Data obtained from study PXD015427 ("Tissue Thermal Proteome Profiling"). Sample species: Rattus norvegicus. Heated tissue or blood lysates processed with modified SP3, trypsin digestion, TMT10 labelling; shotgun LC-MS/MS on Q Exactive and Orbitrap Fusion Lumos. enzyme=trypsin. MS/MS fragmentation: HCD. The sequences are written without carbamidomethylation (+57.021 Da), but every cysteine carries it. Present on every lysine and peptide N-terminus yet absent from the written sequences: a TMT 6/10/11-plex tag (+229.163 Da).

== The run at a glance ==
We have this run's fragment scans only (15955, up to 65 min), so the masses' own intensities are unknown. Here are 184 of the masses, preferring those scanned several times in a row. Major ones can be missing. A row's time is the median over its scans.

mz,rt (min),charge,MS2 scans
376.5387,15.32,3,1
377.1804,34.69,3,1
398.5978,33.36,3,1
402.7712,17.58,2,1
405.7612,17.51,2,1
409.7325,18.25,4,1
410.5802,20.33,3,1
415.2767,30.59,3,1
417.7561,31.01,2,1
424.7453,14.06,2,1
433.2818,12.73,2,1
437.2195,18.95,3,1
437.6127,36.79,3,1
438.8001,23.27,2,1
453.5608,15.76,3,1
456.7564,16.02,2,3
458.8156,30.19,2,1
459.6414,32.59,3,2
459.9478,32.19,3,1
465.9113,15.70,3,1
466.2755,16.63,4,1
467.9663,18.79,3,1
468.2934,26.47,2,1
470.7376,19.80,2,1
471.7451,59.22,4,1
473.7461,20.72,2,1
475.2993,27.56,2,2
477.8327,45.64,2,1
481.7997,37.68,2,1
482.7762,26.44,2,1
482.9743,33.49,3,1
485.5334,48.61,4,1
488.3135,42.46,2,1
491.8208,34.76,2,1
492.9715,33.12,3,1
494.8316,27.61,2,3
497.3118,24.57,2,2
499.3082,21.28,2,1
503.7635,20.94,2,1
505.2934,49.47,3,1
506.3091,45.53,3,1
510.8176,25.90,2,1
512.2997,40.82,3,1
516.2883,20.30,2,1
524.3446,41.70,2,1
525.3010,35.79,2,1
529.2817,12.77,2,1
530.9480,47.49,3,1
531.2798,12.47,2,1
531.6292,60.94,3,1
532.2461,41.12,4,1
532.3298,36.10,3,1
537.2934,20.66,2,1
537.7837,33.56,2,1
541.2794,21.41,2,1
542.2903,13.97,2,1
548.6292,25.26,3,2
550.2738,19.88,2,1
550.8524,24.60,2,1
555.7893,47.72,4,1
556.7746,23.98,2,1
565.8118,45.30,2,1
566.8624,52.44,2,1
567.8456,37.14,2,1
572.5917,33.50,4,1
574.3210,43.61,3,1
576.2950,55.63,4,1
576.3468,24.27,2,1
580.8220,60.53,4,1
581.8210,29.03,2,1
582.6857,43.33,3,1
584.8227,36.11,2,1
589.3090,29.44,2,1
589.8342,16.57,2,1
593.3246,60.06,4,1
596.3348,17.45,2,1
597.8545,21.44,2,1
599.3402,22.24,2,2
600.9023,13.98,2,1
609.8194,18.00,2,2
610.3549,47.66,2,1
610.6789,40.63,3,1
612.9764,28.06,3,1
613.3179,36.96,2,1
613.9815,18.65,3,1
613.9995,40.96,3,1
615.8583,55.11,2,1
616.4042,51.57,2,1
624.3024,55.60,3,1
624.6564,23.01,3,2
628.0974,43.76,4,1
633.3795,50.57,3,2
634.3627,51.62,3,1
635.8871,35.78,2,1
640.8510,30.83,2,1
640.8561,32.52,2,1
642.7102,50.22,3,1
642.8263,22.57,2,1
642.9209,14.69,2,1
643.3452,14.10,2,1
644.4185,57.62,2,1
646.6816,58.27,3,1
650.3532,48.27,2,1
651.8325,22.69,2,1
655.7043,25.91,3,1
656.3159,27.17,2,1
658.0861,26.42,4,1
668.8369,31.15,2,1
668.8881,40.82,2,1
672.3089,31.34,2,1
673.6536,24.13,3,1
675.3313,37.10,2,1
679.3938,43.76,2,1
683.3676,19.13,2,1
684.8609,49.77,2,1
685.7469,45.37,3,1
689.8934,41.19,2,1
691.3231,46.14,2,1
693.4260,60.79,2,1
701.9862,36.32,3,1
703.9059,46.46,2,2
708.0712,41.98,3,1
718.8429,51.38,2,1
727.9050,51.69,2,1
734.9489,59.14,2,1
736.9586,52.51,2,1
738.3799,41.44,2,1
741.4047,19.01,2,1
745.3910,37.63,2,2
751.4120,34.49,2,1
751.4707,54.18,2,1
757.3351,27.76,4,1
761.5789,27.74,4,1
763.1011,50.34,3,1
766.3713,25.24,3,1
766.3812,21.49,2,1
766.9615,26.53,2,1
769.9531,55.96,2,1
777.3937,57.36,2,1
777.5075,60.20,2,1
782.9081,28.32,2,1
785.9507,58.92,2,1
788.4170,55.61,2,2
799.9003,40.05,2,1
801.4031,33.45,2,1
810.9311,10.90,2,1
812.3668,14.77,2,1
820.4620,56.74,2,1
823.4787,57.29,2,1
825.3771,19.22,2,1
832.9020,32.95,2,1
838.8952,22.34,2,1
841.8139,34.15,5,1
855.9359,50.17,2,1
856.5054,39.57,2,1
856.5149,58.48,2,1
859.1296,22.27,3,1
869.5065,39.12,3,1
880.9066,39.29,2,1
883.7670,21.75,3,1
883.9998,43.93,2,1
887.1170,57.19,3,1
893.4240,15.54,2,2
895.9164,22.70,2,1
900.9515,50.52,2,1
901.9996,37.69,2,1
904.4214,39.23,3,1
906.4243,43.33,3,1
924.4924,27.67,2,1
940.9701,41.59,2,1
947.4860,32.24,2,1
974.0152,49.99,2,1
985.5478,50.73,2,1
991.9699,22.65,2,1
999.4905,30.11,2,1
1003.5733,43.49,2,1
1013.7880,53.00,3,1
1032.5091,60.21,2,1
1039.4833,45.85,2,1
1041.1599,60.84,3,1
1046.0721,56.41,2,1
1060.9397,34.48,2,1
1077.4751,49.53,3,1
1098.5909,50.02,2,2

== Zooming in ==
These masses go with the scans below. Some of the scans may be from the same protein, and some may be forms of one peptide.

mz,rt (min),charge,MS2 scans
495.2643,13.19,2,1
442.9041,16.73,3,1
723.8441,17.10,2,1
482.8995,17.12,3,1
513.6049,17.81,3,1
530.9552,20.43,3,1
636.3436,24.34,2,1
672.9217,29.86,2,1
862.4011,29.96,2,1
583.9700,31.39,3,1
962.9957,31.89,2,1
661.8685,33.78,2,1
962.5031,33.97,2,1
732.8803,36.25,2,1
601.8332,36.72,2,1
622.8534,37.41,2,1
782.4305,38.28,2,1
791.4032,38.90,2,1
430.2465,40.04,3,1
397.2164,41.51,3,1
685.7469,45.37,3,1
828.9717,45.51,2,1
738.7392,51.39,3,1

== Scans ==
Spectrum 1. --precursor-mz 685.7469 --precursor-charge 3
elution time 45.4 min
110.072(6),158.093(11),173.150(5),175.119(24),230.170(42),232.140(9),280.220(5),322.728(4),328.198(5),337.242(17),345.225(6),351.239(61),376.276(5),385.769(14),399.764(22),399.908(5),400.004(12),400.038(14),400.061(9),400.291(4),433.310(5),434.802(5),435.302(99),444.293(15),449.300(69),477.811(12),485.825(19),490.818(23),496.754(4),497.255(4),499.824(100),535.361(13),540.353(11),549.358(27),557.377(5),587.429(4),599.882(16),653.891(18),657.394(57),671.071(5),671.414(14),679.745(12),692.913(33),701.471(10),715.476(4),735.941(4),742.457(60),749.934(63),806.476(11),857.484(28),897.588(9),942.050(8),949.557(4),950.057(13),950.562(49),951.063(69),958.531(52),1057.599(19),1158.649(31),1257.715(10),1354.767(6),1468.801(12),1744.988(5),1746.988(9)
Fragment matches:
175.119  y(1)
232.140  y(2)
345.225  y(3)
444.293  y(4)
557.377  y(5)
671.414  y(6)
742.457  y(7)
857.484  y(8)
958.531  y(9)
1057.599  y(10)
1158.649  y(11)
1257.715  y(12)
1354.767  y(13)
1468.801  y(15)
587.429  b(1)
322.728  b(2)(2+)
701.471  b(3)
351.239  b(3)(2+)
399.764  b(4)(2+)
897.588  b(5)
449.300  b(5)(2+)
499.824  b(6)(2+)
549.358  b(7)(2+)
599.882  b(8)(2+)
657.394  b(9)(2+)
692.913  b(10)(2+)
749.934  b(11)(2+)
806.476  b(12)(2+)
158.093  y(1)-NH3
328.198  y(3)-NH3
540.353  y(5)-NH3
490.818  b(6)-H2O(2+)
679.745  precursor-H2O(3+)
230.170  tag ion
Possible peptides:
1. KGGPVTVTDANLVLGR - 0.99
Protein: 5-oxoprolinase (Oplah, P97608)

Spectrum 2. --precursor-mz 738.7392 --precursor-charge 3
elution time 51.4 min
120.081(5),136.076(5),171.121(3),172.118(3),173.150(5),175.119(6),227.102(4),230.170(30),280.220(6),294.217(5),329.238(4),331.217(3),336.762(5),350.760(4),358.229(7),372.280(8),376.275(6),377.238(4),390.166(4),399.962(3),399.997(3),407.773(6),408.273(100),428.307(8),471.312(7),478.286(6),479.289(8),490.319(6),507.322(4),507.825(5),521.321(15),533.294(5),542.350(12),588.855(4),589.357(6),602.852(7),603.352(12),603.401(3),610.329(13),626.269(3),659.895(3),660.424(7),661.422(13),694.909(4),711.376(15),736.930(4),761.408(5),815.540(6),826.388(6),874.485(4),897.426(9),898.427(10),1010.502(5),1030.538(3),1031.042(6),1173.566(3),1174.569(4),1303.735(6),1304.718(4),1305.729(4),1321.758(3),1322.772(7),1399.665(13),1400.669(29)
Fragment matches:
175.119  y(1)
626.269  y(5)
826.388  y(7)
897.426  y(8)
1010.502  y(9)
1173.566  y(10)
1399.665  y(12)
294.217  b(1)(2+)
350.760  b(2)(2+)
815.540  b(3)
408.273  b(3)(2+)
521.321  b(5)(2+)
602.852  b(6)(2+)
694.909  b(8)(2+)
736.930  b(9)-NH3(2+)
390.166  internal PEY
120.081  F immonium
136.076  Y immonium
230.170  tag ion
898.427  y(8) isotope
1174.569  y(10) isotope
Possible peptides:
1. KLDPEYIATVCGSFR - 0.99
Protein: DNA polymerase beta (Polb, P06766)

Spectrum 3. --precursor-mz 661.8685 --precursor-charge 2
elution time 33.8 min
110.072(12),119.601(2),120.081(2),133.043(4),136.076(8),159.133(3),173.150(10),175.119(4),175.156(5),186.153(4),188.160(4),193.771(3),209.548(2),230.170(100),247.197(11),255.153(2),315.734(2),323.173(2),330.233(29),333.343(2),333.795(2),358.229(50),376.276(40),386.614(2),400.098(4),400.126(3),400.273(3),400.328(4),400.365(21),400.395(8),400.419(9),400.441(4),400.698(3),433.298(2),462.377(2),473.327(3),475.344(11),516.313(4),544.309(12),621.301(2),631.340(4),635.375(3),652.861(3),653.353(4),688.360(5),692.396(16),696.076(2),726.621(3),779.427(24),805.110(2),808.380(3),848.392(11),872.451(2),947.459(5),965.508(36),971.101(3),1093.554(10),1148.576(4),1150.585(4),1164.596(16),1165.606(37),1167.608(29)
Fragment matches:
376.276  y(1)
475.344  y(2)
635.375  y(3)
692.396  y(4)
779.427  y(5)
965.508  y(6)
358.229  b(1)
544.309  b(2)
631.340  b(3)
688.360  b(4)
848.392  b(5)
947.459  b(6)
330.233  a(1)
516.313  a(2)
652.861  precursor-H2O(2+)
653.353  precursor-NH3(2+)
133.043  C(cam) immonium
230.170  tag ion
Possible peptides:
1. QWSGCVK - 0.99
Protein: Phospholipid scramblase (Plscr2, A0A8I6AEL2)

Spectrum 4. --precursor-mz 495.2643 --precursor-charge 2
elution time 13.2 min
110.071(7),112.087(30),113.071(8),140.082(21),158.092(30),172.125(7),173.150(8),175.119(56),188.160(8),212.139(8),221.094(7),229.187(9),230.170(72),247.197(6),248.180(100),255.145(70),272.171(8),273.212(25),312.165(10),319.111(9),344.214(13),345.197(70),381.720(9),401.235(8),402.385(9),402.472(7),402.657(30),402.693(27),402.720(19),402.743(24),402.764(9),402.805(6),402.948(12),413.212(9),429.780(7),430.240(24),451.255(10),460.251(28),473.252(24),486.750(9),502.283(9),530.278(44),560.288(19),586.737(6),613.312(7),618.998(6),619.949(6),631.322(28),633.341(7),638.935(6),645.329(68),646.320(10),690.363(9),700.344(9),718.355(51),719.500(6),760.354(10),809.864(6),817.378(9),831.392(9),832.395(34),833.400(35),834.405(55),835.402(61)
Fragment matches:
175.119  y(1)
272.171  y(2)
460.251  y(4)
646.320  y(6)
344.214  b(1)
401.235  b(2)
530.278  b(3)
631.322  b(4)
718.355  b(5)
158.092  y(1)-NH3
255.145  y(2)-NH3
613.312  b(4)-H2O
700.344  b(5)-H2O
502.283  a(3)
690.363  a(5)
486.750  precursor-NH3(2+)
112.087  R-NH3 immonium
230.170  tag ion
Possible peptides:
1. NGETSPR - 0.98
Protein: Gamma-adducin (Add3, Q62847)

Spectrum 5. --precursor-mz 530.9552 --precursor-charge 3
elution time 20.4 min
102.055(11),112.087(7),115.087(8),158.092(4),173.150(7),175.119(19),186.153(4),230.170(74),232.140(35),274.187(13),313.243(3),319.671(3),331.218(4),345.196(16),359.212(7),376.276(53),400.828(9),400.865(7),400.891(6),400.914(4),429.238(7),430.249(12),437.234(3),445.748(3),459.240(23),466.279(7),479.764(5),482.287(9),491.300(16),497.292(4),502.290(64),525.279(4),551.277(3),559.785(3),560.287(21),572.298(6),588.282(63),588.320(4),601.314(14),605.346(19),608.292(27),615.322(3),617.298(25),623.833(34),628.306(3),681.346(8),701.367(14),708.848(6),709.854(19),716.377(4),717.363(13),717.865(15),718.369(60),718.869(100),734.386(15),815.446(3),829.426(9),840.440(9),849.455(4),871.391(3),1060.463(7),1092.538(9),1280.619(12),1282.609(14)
Fragment matches:
376.276  y(1)
491.300  y(2)
605.346  y(3)
734.386  y(4)
445.748  y(5)(2+)
502.290  y(6)(2+)
623.833  y(8)(2+)
345.196  b(1)
459.240  b(2)
588.282  b(3)
701.367  b(4)
429.238  b(5)(2+)
608.292  b(8)(2+)
588.320  y(3)-NH3
716.377  y(4)-H2O
717.363  y(4)-NH3
437.234  y(5)-NH3(2+)
615.322  y(8)-NH3(2+)
840.440  b(5)-NH3
560.287  a(3)
525.279  precursor-NH3(3+)
102.055  E immonium
112.087  R-NH3 immonium
230.170  tag ion
Possible peptides:
1. DNELRENDK - 0.99
Protein: Phosphatidylinositol 4,5-bisphosphate 3-kinase catalytic subunit alpha isoform (Pik3ca, A0A0G2K344)

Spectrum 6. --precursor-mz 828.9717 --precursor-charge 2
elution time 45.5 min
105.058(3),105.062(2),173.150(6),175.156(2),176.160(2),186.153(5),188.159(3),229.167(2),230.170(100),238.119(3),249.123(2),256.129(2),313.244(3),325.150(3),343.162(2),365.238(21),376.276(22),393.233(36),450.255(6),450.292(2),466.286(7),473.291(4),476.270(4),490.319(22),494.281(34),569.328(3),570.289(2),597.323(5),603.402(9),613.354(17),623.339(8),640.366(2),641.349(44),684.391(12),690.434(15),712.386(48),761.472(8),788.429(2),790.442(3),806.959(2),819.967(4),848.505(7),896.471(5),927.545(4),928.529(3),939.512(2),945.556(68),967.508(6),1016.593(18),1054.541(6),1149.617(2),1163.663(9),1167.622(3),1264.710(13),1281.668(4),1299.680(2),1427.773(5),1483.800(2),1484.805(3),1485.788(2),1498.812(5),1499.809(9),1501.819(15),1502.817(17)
Fragment matches:
376.276  y(1)
490.319  y(2)
603.402  y(3)
690.434  y(4)
761.472  y(5)
848.505  y(6)
945.556  y(7)
1016.593  y(8)
1163.663  y(9)
1264.710  y(10)
393.233  b(1)
494.281  b(2)
641.349  b(3)
712.386  b(4)
896.471  b(6)
967.508  b(7)
1054.541  b(8)
1167.622  b(9)
1281.668  b(10)
927.545  y(7)-H2O
928.529  y(7)-NH3
476.270  b(2)-H2O
623.339  b(3)-H2O
1149.617  b(9)-H2O
365.238  a(1)
466.286  a(2)
613.354  a(3)
684.391  a(4)
939.512  a(7)
819.967  precursor-H2O(2+)
238.119  internal APS-H2O
249.123  internal TF
256.129  internal APS
343.162  internal PSAS
570.289  internal PSASLN
230.170  tag ion
Possible peptides:
1. YTFAPSASLNK - 0.99
Protein: PDZ and LIM domain protein 7 (Pdlim7, Q9Z1Z9)

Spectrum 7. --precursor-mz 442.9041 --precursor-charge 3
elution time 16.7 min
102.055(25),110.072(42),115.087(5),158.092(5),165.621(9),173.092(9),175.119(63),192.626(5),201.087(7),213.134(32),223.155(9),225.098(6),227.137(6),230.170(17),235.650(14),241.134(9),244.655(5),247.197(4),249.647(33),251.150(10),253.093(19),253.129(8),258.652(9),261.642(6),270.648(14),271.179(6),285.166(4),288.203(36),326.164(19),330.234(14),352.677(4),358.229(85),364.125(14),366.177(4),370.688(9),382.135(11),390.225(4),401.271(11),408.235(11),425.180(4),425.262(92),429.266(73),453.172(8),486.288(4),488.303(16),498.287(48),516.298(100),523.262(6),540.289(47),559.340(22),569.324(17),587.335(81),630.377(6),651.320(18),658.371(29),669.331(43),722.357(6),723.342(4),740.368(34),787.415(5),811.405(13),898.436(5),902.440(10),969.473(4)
Fragment matches:
175.119  y(1)
288.203  y(2)
425.262  y(3)
213.134  y(3)(2+)
540.289  y(4)
270.648  y(4)(2+)
669.331  y(5)
740.368  y(6)
370.688  y(6)(2+)
811.405  y(7)
898.436  y(8)
969.473  y(9)
358.229  b(1)
429.266  b(2)
516.298  b(3)
587.335  b(4)
658.371  b(5)
787.415  b(6)
902.440  b(7)
158.092  y(1)-NH3
271.179  y(2)-NH3
408.235  y(3)-NH3
523.262  y(4)-NH3
261.642  y(4)-H2O(2+)
651.320  y(5)-H2O
326.164  y(5)-H2O(2+)
722.357  y(6)-H2O
723.342  y(6)-NH3
498.287  b(3)-H2O
569.324  b(4)-H2O
330.234  a(1)
401.271  a(2)
488.303  a(3)
559.340  a(4)
630.377  a(5)
173.092  internal AE-CO
201.087  internal AE
223.155  internal HI-CO
225.098  internal DH-CO
251.150  internal HI
253.093  internal DH
364.125  internal EDH-H2O
366.177  internal DHI
382.135  internal EDH
453.172  internal AEDH
102.055  E immonium
110.072  H immonium
230.170  tag ion
Possible peptides:
1. QASAAEDHIR - 0.99
Protein: Lamin B2 (Lmnb2, D3ZLC1)

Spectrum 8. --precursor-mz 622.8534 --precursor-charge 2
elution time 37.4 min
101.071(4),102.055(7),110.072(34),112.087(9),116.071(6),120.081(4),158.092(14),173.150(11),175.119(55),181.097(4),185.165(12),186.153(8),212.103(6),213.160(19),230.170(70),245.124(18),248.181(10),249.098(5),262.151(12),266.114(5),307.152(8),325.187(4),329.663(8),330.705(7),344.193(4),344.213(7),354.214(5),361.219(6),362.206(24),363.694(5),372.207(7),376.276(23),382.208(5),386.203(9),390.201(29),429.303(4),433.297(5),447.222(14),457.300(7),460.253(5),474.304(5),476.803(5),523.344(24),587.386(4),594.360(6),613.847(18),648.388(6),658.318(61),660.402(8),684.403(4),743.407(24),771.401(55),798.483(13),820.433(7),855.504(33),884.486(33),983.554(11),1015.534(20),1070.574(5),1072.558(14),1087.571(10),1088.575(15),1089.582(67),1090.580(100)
Fragment matches:
175.119  y(1)
262.151  y(2)
361.219  y(3)
474.304  y(4)
587.386  y(5)
798.483  y(7)
855.504  y(8)
390.201  b(1)
447.222  b(2)
658.318  b(4)
771.401  b(5)
884.486  b(6)
983.554  b(7)
158.092  y(1)-NH3
245.124  y(2)-NH3
344.193  y(3)-NH3
684.403  y(6)-NH3
362.206  a(1)
743.407  a(5)
613.847  precursor-H2O(2+)
325.187  internal PNI
382.208  internal GPNI
112.087  R-NH3 immonium
230.170  tag ion
Possible peptides:
1. CGPNILVSR - 0.99
Protein: Elongation factor-like GTPase 1 (Efl1, A6JCK4)

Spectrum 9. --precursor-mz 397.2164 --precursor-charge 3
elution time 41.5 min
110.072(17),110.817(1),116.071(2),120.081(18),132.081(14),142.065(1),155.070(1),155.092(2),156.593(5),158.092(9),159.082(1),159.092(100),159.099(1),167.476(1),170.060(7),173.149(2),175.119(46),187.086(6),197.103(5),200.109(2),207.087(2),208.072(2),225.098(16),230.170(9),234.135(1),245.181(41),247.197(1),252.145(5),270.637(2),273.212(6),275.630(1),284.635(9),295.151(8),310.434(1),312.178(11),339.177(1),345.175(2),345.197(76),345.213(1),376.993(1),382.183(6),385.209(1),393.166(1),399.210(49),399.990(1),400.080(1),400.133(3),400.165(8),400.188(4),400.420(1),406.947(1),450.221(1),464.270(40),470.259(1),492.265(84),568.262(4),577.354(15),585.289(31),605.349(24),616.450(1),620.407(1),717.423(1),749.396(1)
Fragment matches:
175.119  y(1)
312.178  y(2)
156.593  y(2)(2+)
399.210  y(3)
200.109  y(3)(2+)
585.289  y(4)
345.197  b(1)
492.265  b(2)
605.349  b(3)
158.092  y(1)-NH3
295.151  y(2)-NH3
382.183  y(3)-NH3
568.262  y(4)-NH3
284.635  y(4)-NH3(2+)
464.270  a(2)
577.354  a(3)
197.103  internal SH-CO
207.087  internal SH-H2O
225.098  internal SH
110.072  H immonium
120.081  F immonium
159.092  W immonium
230.170  tag ion
Possible peptides:
1. DFLWSHR - 0.98
Protein: Phosphatidylinositol 4,5-bisphosphate 3-kinase catalytic subunit alpha isoform (Pik3ca, A0A0G2K344)

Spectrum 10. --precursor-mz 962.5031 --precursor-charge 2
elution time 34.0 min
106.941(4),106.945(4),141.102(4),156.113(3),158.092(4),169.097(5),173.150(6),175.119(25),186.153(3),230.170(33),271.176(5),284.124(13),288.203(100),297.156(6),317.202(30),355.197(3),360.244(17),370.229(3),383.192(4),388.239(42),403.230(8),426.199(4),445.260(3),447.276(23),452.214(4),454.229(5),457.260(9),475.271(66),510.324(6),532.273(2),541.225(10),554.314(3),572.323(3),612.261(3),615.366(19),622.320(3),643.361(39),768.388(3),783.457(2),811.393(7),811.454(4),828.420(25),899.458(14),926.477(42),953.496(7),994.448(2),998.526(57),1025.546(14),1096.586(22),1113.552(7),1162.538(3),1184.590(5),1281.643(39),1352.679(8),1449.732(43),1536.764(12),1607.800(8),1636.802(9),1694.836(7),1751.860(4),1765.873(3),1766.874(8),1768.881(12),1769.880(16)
Fragment matches:
175.119  y(1)
288.203  y(2)
403.230  y(3)
532.273  y(4)
828.420  y(7)
899.458  y(8)
998.526  y(9)
1113.552  y(10)
1184.590  y(11)
1281.643  y(12)
1352.679  y(13)
1449.732  y(14)
1536.764  y(15)
1607.800  y(16)
317.202  b(1)
388.239  b(2)
475.271  b(3)
572.323  b(4)
643.361  b(5)
811.454  b(7)
926.477  b(8)
1025.546  b(9)
1096.586  b(10)
1636.802  b(15)
158.092  y(1)-NH3
271.176  y(2)-NH3
811.393  y(7)-NH3
370.229  b(2)-H2O
457.260  b(3)-H2O
554.314  b(4)-H2O
360.244  a(2)
447.276  a(3)
615.366  a(5)
783.457  a(7)
953.496  precursor-H2O(2+)
141.102  internal PA-CO
169.097  internal PA
284.124  internal PAD
297.156  internal PAQ
383.192  internal PADV
426.199  internal PAQE
452.214  internal PAPAD
454.229  internal PADVA
541.225  internal PAQED
230.170  tag ion
Possible peptides:
1. SASPAPADVAPAQEDLR - 0.99
Protein: Ras GTPase-activating protein-binding protein 1 (G3bp1, D3ZYS7)

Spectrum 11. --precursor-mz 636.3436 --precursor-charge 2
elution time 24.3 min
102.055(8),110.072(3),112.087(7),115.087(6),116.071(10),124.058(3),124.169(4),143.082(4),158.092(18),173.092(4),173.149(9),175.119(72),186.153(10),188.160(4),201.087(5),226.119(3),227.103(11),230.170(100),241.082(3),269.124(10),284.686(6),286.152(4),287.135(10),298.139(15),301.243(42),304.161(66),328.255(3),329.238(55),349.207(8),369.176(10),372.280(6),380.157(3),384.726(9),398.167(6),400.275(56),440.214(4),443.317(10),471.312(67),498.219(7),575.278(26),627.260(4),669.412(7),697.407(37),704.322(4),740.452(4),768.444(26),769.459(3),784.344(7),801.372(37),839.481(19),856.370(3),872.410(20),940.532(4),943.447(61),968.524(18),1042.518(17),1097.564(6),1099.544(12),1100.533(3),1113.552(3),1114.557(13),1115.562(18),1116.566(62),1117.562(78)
Fragment matches:
175.119  y(1)
304.161  y(2)
575.278  y(5)
704.322  y(6)
801.372  y(7)
872.410  y(8)
943.447  y(9)
329.238  b(1)
400.275  b(2)
471.312  b(3)
697.407  b(5)
768.444  b(6)
839.481  b(7)
968.524  b(8)
1097.564  b(9)
158.092  y(1)-NH3
286.152  y(2)-H2O
287.135  y(2)-NH3
784.344  y(7)-NH3
301.243  a(1)
372.280  a(2)
443.317  a(3)
669.412  a(5)
740.452  a(6)
940.532  a(8)
115.087  internal AA-CO
143.082  internal AA
173.092  internal EA-CO
201.087  internal EA
227.103  internal PE
298.139  internal APE
369.176  internal AAPE
498.219  internal PEAAE
627.260  internal PEAAEE
102.055  E immonium
112.087  R-NH3 immonium
230.170  tag ion
Possible peptides:
1. VAAPEAAEER - 0.99
Protein: Eukaryotic translation initiation factor 3 subunit B (Eif3b, Q4G061)

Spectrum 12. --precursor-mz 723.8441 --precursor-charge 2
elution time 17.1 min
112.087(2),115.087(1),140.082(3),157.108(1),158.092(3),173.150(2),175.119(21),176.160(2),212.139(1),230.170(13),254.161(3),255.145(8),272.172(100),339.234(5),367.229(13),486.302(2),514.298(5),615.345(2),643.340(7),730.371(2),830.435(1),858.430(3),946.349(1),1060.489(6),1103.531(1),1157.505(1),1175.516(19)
Fragment matches:
175.119  y(1)
272.172  y(2)
367.229  b(1)
514.298  b(2)
643.340  b(3)
730.371  b(4)
858.430  b(5)
1060.489  b(7)
1175.516  b(8)
157.108  y(1)-H2O
158.092  y(1)-NH3
254.161  y(2)-H2O
255.145  y(2)-NH3
1157.505  b(8)-H2O
339.234  a(1)
486.302  a(2)
615.345  a(3)
830.435  a(5)
112.087  R-NH3 immonium
230.170  tag ion
Possible peptides:
1. HFESQSDDPR - 0.99
Protein: Caspase-7 (Casp7, A6JI19)

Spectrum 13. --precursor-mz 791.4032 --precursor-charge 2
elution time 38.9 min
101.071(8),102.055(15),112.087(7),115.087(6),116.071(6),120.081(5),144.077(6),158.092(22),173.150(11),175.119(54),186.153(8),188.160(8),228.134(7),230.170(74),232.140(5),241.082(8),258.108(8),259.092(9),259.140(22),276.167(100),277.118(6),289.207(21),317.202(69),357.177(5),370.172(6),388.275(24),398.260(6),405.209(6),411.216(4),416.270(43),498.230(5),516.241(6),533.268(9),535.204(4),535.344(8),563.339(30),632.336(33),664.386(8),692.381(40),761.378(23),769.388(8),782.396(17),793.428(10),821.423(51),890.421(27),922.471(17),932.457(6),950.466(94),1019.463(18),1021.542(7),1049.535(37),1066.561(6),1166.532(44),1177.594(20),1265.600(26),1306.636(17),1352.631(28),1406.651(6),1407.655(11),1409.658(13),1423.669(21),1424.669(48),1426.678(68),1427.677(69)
Fragment matches:
175.119  y(1)
276.167  y(2)
405.209  y(3)
533.268  y(4)
632.336  y(5)
761.378  y(6)
890.421  y(7)
1019.463  y(8)
1166.532  y(9)
1265.600  y(10)
317.202  b(1)
416.270  b(2)
563.339  b(3)
692.381  b(4)
821.423  b(5)
950.466  b(6)
1049.535  b(7)
1177.594  b(8)
1306.636  b(9)
158.092  y(1)-NH3
259.140  y(2)-NH3
516.241  y(4)-NH3
398.260  b(2)-H2O
932.457  b(6)-H2O
289.207  a(1)
388.275  a(2)
535.344  a(3)
664.386  a(4)
793.428  a(5)
922.471  a(6)
1021.542  a(7)
782.396  precursor-H2O(2+)
228.134  internal VQ
241.082  internal EE-H2O
258.108  internal QE
259.092  internal EE
277.118  internal FE
357.177  internal EVQ
535.204  internal FEEE
101.071  Q immonium
102.055  E immonium
112.087  R-NH3 immonium
120.081  F immonium
230.170  tag ion
Possible peptides:
1. SVFEEEVQETR - 0.99
Protein: Lamin B2 (Lmnb2, D3ZLC1)

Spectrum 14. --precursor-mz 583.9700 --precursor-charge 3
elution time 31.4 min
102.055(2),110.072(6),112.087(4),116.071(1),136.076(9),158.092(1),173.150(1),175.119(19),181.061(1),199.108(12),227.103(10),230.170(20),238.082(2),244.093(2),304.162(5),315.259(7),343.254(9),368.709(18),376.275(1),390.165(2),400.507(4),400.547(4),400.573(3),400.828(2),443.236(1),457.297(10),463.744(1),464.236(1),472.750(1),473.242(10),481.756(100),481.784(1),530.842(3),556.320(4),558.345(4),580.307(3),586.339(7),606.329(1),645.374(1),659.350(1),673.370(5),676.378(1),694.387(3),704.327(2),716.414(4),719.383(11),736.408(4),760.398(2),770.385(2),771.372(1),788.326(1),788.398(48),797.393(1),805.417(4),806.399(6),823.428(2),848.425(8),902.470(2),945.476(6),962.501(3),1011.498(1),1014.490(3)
Fragment matches:
175.119  y(1)
304.162  y(2)
736.408  y(5)
368.709  y(5)(2+)
962.501  y(7)
481.756  y(7)(2+)
704.327  y(11)(2+)
343.254  b(1)
457.297  b(2)
586.339  b(3)
673.370  b(4)
788.398  b(5)
1014.490  b(7)
158.092  y(1)-NH3
443.236  y(3)-NH3
556.320  y(4)-NH3
719.383  y(5)-NH3
848.425  y(6)-NH3
945.476  y(7)-NH3
472.750  y(7)-H2O(2+)
473.242  y(7)-NH3(2+)
770.385  b(5)-H2O
771.372  b(5)-NH3
315.259  a(1)
558.345  a(3)
645.374  a(4)
760.398  a(5)
199.108  internal PE-CO
227.103  internal PE
244.093  internal NE
390.165  internal PEY
659.350  internal PEYLR
102.055  E immonium
112.087  R-NH3 immonium
136.076  Y immonium
230.170  tag ion
Possible peptides:
1. INESDPEYLRER - 0.99
Protein: Gamma-adducin (Add3, Q62847)

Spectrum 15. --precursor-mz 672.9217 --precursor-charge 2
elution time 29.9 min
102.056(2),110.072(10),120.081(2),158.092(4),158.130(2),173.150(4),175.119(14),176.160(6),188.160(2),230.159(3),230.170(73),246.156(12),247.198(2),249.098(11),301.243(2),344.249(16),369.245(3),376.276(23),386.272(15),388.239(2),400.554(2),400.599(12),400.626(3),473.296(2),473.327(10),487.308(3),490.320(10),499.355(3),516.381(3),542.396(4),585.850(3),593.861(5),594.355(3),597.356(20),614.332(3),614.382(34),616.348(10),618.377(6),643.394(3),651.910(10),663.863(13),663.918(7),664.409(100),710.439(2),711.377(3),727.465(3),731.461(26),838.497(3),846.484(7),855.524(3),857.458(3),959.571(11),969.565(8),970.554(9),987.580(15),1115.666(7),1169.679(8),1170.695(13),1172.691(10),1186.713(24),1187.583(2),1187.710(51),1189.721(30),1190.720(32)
Fragment matches:
376.276  y(1)
490.320  y(2)
618.377  y(3)
731.461  y(4)
846.484  y(5)
959.571  y(6)
386.272  b(1)
499.355  b(2)
614.382  b(3)
727.465  b(4)
855.524  b(5)
969.565  b(6)
473.296  y(2)-NH3
597.356  b(3)-NH3
710.439  b(4)-NH3
838.497  b(5)-NH3
663.918  precursor-H2O(2+)
664.409  precursor-NH3(2+)
230.170  tag ion
Possible peptides:
1. RLDIQNK - 0.99
Protein: Transcriptional regulator protein Pur-beta (Purb, Q68A21)

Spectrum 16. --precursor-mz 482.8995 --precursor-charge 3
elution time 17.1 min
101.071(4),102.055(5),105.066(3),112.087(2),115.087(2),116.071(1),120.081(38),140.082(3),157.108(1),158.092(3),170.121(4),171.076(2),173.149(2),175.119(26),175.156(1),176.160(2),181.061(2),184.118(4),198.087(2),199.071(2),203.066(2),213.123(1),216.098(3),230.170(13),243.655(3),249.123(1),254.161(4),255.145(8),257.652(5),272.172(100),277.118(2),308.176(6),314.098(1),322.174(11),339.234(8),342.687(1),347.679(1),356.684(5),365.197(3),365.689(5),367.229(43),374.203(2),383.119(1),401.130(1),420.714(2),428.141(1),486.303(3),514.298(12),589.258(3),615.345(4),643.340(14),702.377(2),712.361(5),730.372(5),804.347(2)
The same neutral mass as scan 12, in a different charge state and at about the same time. Shared peaks include that scan's b(1), b(2), b(3), b(4), y(1) and y(2).
Fragment matches:
175.119  y(1)
272.172  y(2)
589.258  y(5)
804.347  y(7)
367.229  b(1)
184.118  b(1)(2+)
514.298  b(2)
257.652  b(2)(2+)
643.340  b(3)
322.174  b(3)(2+)
730.372  b(4)
365.689  b(4)(2+)
157.108  y(1)-H2O
158.092  y(1)-NH3
254.161  y(2)-H2O
255.145  y(2)-NH3
712.361  b(4)-H2O
356.684  b(4)-H2O(2+)
420.714  b(5)-H2O(2+)
339.234  a(1)
486.303  a(2)
615.345  a(3)
702.377  a(4)
198.087  internal SQ-H2O
203.066  internal SD
216.098  internal SQ
249.123  internal FE-CO
277.118  internal FE
101.071  Q immonium
102.055  E immonium
112.087  R-NH3 immonium
120.081  F immonium
230.170  tag ion
Possible peptides:
1. HFESQSDDPR - 0.99
Protein: Caspase-7 (Casp7, A6JI19)

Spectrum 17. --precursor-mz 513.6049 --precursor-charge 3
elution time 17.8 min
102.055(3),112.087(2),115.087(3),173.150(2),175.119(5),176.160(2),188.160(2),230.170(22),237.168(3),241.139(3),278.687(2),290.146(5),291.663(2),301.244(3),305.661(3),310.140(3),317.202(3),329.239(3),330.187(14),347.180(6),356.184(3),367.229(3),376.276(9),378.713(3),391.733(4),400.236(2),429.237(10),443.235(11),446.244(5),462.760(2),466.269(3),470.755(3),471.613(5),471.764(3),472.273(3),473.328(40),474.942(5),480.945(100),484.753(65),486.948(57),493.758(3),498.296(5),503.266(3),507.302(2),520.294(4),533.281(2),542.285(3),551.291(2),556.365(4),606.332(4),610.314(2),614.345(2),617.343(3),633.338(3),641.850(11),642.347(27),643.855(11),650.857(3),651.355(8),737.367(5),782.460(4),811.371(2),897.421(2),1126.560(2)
Fragment matches: no ion series assigned
Possible peptides: unassigned

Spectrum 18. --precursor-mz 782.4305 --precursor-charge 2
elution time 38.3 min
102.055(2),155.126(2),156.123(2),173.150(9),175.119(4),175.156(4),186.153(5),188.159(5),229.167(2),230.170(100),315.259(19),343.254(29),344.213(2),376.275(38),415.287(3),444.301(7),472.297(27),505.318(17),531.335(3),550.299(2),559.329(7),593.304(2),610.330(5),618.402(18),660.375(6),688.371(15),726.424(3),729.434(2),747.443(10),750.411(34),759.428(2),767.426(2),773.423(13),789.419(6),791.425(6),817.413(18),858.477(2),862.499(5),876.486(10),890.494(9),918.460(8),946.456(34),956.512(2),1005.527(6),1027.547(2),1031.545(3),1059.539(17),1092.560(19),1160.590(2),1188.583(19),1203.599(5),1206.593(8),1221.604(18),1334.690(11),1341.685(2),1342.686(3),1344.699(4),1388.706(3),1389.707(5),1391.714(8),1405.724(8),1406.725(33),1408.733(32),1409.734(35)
Fragment matches:
376.275  y(1)
505.318  y(2)
618.402  y(3)
747.443  y(4)
876.486  y(5)
1005.527  y(6)
1092.560  y(7)
1221.604  y(8)
343.254  b(1)
472.297  b(2)
559.329  b(3)
688.371  b(4)
817.413  b(5)
946.456  b(6)
1059.539  b(7)
1188.583  b(8)
729.434  y(4)-H2O
858.477  y(5)-H2O
1203.599  y(8)-H2O
315.259  a(1)
444.301  a(2)
531.335  a(3)
660.375  a(4)
789.419  a(5)
918.460  a(6)
1031.545  a(7)
1160.590  a(8)
773.423  precursor-H2O(2+)
102.055  E immonium
230.170  tag ion
Possible peptides:
1. LESEEELEK - 0.99
Protein: Metaxin-1 (Mtx1, A0A0G2JU49)

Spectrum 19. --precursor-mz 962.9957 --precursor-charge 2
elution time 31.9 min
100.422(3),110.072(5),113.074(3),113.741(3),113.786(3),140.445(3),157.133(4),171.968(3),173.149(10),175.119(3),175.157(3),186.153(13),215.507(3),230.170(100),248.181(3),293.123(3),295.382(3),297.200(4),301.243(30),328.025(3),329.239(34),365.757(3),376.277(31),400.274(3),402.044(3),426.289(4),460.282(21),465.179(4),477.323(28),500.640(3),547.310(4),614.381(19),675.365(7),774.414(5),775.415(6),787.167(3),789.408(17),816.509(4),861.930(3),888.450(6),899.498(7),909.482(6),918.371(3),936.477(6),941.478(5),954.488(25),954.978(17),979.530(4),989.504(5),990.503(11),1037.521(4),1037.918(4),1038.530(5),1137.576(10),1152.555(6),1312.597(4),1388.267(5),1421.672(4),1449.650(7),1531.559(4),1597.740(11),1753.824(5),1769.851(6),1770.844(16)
Fragment matches:
376.277  y(1)
477.323  y(2)
614.381  y(3)
774.414  y(4)
888.450  y(5)
989.504  y(6)
329.239  b(1)
460.282  b(2)
547.310  b(3)
675.365  b(4)
789.408  b(5)
936.477  b(6)
1037.521  b(7)
301.243  a(1)
954.488  precursor-NH3(2+)
110.072  H immonium
230.170  tag ion
1038.530  b(7) isotope
Possible peptides:
1. VMSQNFTNCHTK - 0.99
Protein: Ras GTPase-activating protein-binding protein 1 (G3bp1, D3ZYS7)

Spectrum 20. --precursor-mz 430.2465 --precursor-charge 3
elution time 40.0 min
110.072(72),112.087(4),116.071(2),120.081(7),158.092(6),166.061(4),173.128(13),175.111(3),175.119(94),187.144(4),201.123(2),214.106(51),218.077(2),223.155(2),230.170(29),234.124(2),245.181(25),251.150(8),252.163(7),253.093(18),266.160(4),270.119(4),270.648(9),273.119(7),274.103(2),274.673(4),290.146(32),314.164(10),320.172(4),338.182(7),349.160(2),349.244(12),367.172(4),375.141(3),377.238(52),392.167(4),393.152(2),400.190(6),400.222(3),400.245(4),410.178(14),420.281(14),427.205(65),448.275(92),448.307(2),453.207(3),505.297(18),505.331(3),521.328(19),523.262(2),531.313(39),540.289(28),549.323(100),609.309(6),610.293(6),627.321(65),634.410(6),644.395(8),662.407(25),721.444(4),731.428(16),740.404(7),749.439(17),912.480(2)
Fragment matches:
175.119  y(1)
290.146  y(2)
427.205  y(3)
214.106  y(3)(2+)
540.289  y(4)
270.648  y(4)(2+)
627.321  y(5)
314.164  y(5)(2+)
740.404  y(6)
377.238  b(1)
448.275  b(2)
549.323  b(3)
662.407  b(4)
749.439  b(5)
158.092  y(1)-NH3
273.119  y(2)-NH3
410.178  y(3)-NH3
523.262  y(4)-NH3
609.309  y(5)-H2O
610.293  y(5)-NH3
531.313  b(3)-H2O
644.395  b(4)-H2O
731.428  b(5)-H2O
349.244  a(1)
420.281  a(2)
521.328  a(3)
634.410  a(4)
721.444  a(5)
173.128  internal LS-CO
201.123  internal LS
223.155  internal LH-CO
251.150  internal LH
253.093  internal HD
320.172  internal SLH-H2O
338.182  internal SLH
453.207  internal SLHD
110.072  H immonium
112.087  R-NH3 immonium
120.081  F immonium
230.170  tag ion
Possible peptides:
1. FATLSLHDR - 0.99
Protein: WD repeat domain 20 (Wdr20, A0A8I6A891)

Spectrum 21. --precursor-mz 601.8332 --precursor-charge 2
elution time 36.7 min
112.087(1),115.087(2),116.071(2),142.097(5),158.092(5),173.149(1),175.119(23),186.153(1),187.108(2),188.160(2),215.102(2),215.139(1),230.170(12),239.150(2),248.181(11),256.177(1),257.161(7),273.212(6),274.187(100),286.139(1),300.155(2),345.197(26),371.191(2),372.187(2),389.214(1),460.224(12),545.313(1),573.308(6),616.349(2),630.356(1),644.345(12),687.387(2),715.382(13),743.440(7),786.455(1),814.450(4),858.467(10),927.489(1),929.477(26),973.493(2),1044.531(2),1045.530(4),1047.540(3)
Fragment matches:
175.119  y(1)
274.187  y(2)
389.214  y(3)
630.356  y(6)
743.440  y(7)
858.467  y(8)
345.197  b(1)
460.224  b(2)
573.308  b(3)
644.345  b(4)
715.382  b(5)
814.450  b(6)
929.477  b(7)
158.092  y(1)-NH3
256.177  y(2)-H2O
257.161  y(2)-NH3
372.187  y(3)-NH3
545.313  a(3)
616.349  a(4)
687.387  a(5)
786.455  a(6)
187.108  internal VD-CO
215.102  internal VD
286.139  internal AVD
300.155  internal DLA
371.191  internal DLAA
112.087  R-NH3 immonium
230.170  tag ion
Possible peptides:
1. N[Deamidated]DLAAVDVR - 0.99
Protein: Nucleolin (Ncl, P13383)

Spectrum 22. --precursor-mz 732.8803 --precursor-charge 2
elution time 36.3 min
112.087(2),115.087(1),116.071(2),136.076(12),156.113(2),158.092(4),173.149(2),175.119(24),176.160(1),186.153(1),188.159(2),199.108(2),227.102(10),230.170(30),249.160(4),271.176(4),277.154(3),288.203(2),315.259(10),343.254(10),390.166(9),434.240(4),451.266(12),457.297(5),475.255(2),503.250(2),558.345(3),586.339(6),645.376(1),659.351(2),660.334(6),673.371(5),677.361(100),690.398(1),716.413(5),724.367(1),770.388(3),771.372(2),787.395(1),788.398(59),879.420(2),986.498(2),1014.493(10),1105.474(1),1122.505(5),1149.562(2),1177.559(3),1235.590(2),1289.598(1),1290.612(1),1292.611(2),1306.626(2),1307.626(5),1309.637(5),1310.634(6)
Relative to scan 14, this peptide measures about 285.14 Da lighter. Shared peaks include that scan's b(1), b(2), b(3), b(4), b(5), b(7) and y(1). Moved by the same mass: scan 14's y(5) to 451.266 (y(3) here), y(7) to 677.361 (y(5) here).
Fragment matches:
175.119  y(1)
288.203  y(2)
451.266  y(3)
677.361  y(5)
879.420  y(7)
1122.505  y(9)
343.254  b(1)
457.297  b(2)
586.339  b(3)
673.371  b(4)
788.398  b(5)
1014.493  b(7)
1177.559  b(8)
158.092  y(1)-NH3
271.176  y(2)-NH3
434.240  y(3)-NH3
659.351  y(5)-H2O
660.334  y(5)-NH3
1105.474  y(9)-NH3
770.388  b(5)-H2O
771.372  b(5)-NH3
315.259  a(1)
558.345  a(3)
645.376  a(4)
986.498  a(7)
1149.562  a(8)
724.367  precursor-NH3(2+)
199.108  internal PE-CO
227.102  internal PE
249.160  internal YL-CO
277.154  internal YL
390.166  internal PEY
503.250  internal PEYL
112.087  R-NH3 immonium
136.076  Y immonium
230.170  tag ion
Possible peptides:
1. INESDPEYLR - 0.99
Protein: Gamma-adducin (Add3, Q62847)

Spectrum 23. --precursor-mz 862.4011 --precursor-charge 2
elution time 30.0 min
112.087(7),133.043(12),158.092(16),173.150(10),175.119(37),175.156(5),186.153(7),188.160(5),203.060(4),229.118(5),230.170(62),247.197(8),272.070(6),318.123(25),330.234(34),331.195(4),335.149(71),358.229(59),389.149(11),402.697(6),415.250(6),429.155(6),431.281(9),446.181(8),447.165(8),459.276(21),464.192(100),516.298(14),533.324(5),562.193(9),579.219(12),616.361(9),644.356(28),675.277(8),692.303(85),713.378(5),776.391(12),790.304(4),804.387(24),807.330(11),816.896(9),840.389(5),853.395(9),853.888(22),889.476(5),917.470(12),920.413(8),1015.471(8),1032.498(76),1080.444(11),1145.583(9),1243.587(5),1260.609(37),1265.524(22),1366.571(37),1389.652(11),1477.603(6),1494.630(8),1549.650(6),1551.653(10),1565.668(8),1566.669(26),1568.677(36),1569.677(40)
Fragment matches:
175.119  y(1)
335.149  y(2)
464.192  y(3)
579.219  y(4)
692.303  y(5)
807.330  y(6)
920.413  y(7)
1080.444  y(8)
1265.524  y(10)
1366.571  y(11)
358.229  b(1)
459.276  b(2)
516.298  b(3)
644.356  b(4)
804.387  b(5)
917.470  b(6)
1032.498  b(7)
1145.583  b(8)
1260.609  b(9)
1389.652  b(10)
158.092  y(1)-NH3
318.123  y(2)-NH3
446.181  y(3)-H2O
447.165  y(3)-NH3
562.193  y(4)-NH3
675.277  y(5)-NH3
790.304  y(6)-NH3
1015.471  b(7)-NH3
1243.587  b(9)-NH3
330.234  a(1)
431.281  a(2)
616.361  a(4)
776.391  a(5)
889.476  a(6)
853.395  precursor-H2O(2+)
853.888  precursor-NH3(2+)
229.118  internal LD
389.149  internal CLD
112.087  R-NH3 immonium
133.043  C(cam) immonium
230.170  tag ion
Possible peptides:
1. QTGQCLDIDECR - 0.99
Protein: Fibulin-5 (Fbln5, Q9WVH8)

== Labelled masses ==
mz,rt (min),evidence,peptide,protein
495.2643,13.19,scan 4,NGETSPR,Add3
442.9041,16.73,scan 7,QASAAEDHIR,Lmnb2
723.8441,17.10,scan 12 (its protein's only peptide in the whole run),HFESQSDDPR,Casp7 (rests on one peptide)
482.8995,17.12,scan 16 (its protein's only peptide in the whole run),HFESQSDDPR,Casp7 (rests on one peptide)
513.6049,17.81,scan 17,unknown,-
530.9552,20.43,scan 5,DNELRENDK,Pik3ca
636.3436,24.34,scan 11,VAAPEAAEER,Eif3b
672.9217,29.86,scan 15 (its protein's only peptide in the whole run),RLDIQNK,Purb (rests on one peptide)
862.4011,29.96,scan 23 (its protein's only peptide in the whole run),QTGQCLDIDECR,Fbln5 (rests on one peptide)
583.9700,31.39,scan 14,INESDPEYLRER,Add3
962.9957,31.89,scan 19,VMSQNFTNCHTK,G3bp1
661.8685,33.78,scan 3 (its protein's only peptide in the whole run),QWSGCVK,Plscr2 (rests on one peptide)
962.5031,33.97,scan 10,SASPAPADVAPAQEDLR,G3bp1
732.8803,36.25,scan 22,INESDPEYLR,Add3
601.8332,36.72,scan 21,N[Deamidated]DLAAVDVR,Ncl
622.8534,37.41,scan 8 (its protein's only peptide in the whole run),CGPNILVSR,Efl1 (rests on one peptide)
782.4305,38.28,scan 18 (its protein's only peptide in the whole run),LESEEELEK,Mtx1 (rests on one peptide)
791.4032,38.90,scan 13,SVFEEEVQETR,Lmnb2
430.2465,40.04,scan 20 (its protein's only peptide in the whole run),FATLSLHDR,Wdr20 (rests on one peptide)
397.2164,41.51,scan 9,DFLWSHR,Pik3ca
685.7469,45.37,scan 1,KGGPVTVTDANLVLGR,Oplah
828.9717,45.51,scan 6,YTFAPSASLNK,Pdlim7
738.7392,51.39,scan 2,KLDPEYIATVCGSFR,Polb

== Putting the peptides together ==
- Scans 4, 14 and 22: 3 peptides of Gamma-adducin (Add3, Q62847). These scans cover residues 28-39 and 457-463 of its 705 residues.
- Scans 5 and 9: 2 peptides of Phosphatidylinositol 4,5-bisphosphate 3-kinase catalytic subunit alpha isoform (Pik3ca, A0A0G2K344). These scans cover residues 520-528 and 549-555 of its 1068 residues.
- Scans 7 and 13: 2 peptides of Lamin B2 (Lmnb2, D3ZLC1). These scans cover residues 220-230 and 323-332 of its 640 residues.
- Scans 10 and 19: 2 peptides of Ras GTPase-activating protein-binding protein 1 (G3bp1, D3ZYS7). These scans cover residues 65-76 and 229-245 of its 465 residues.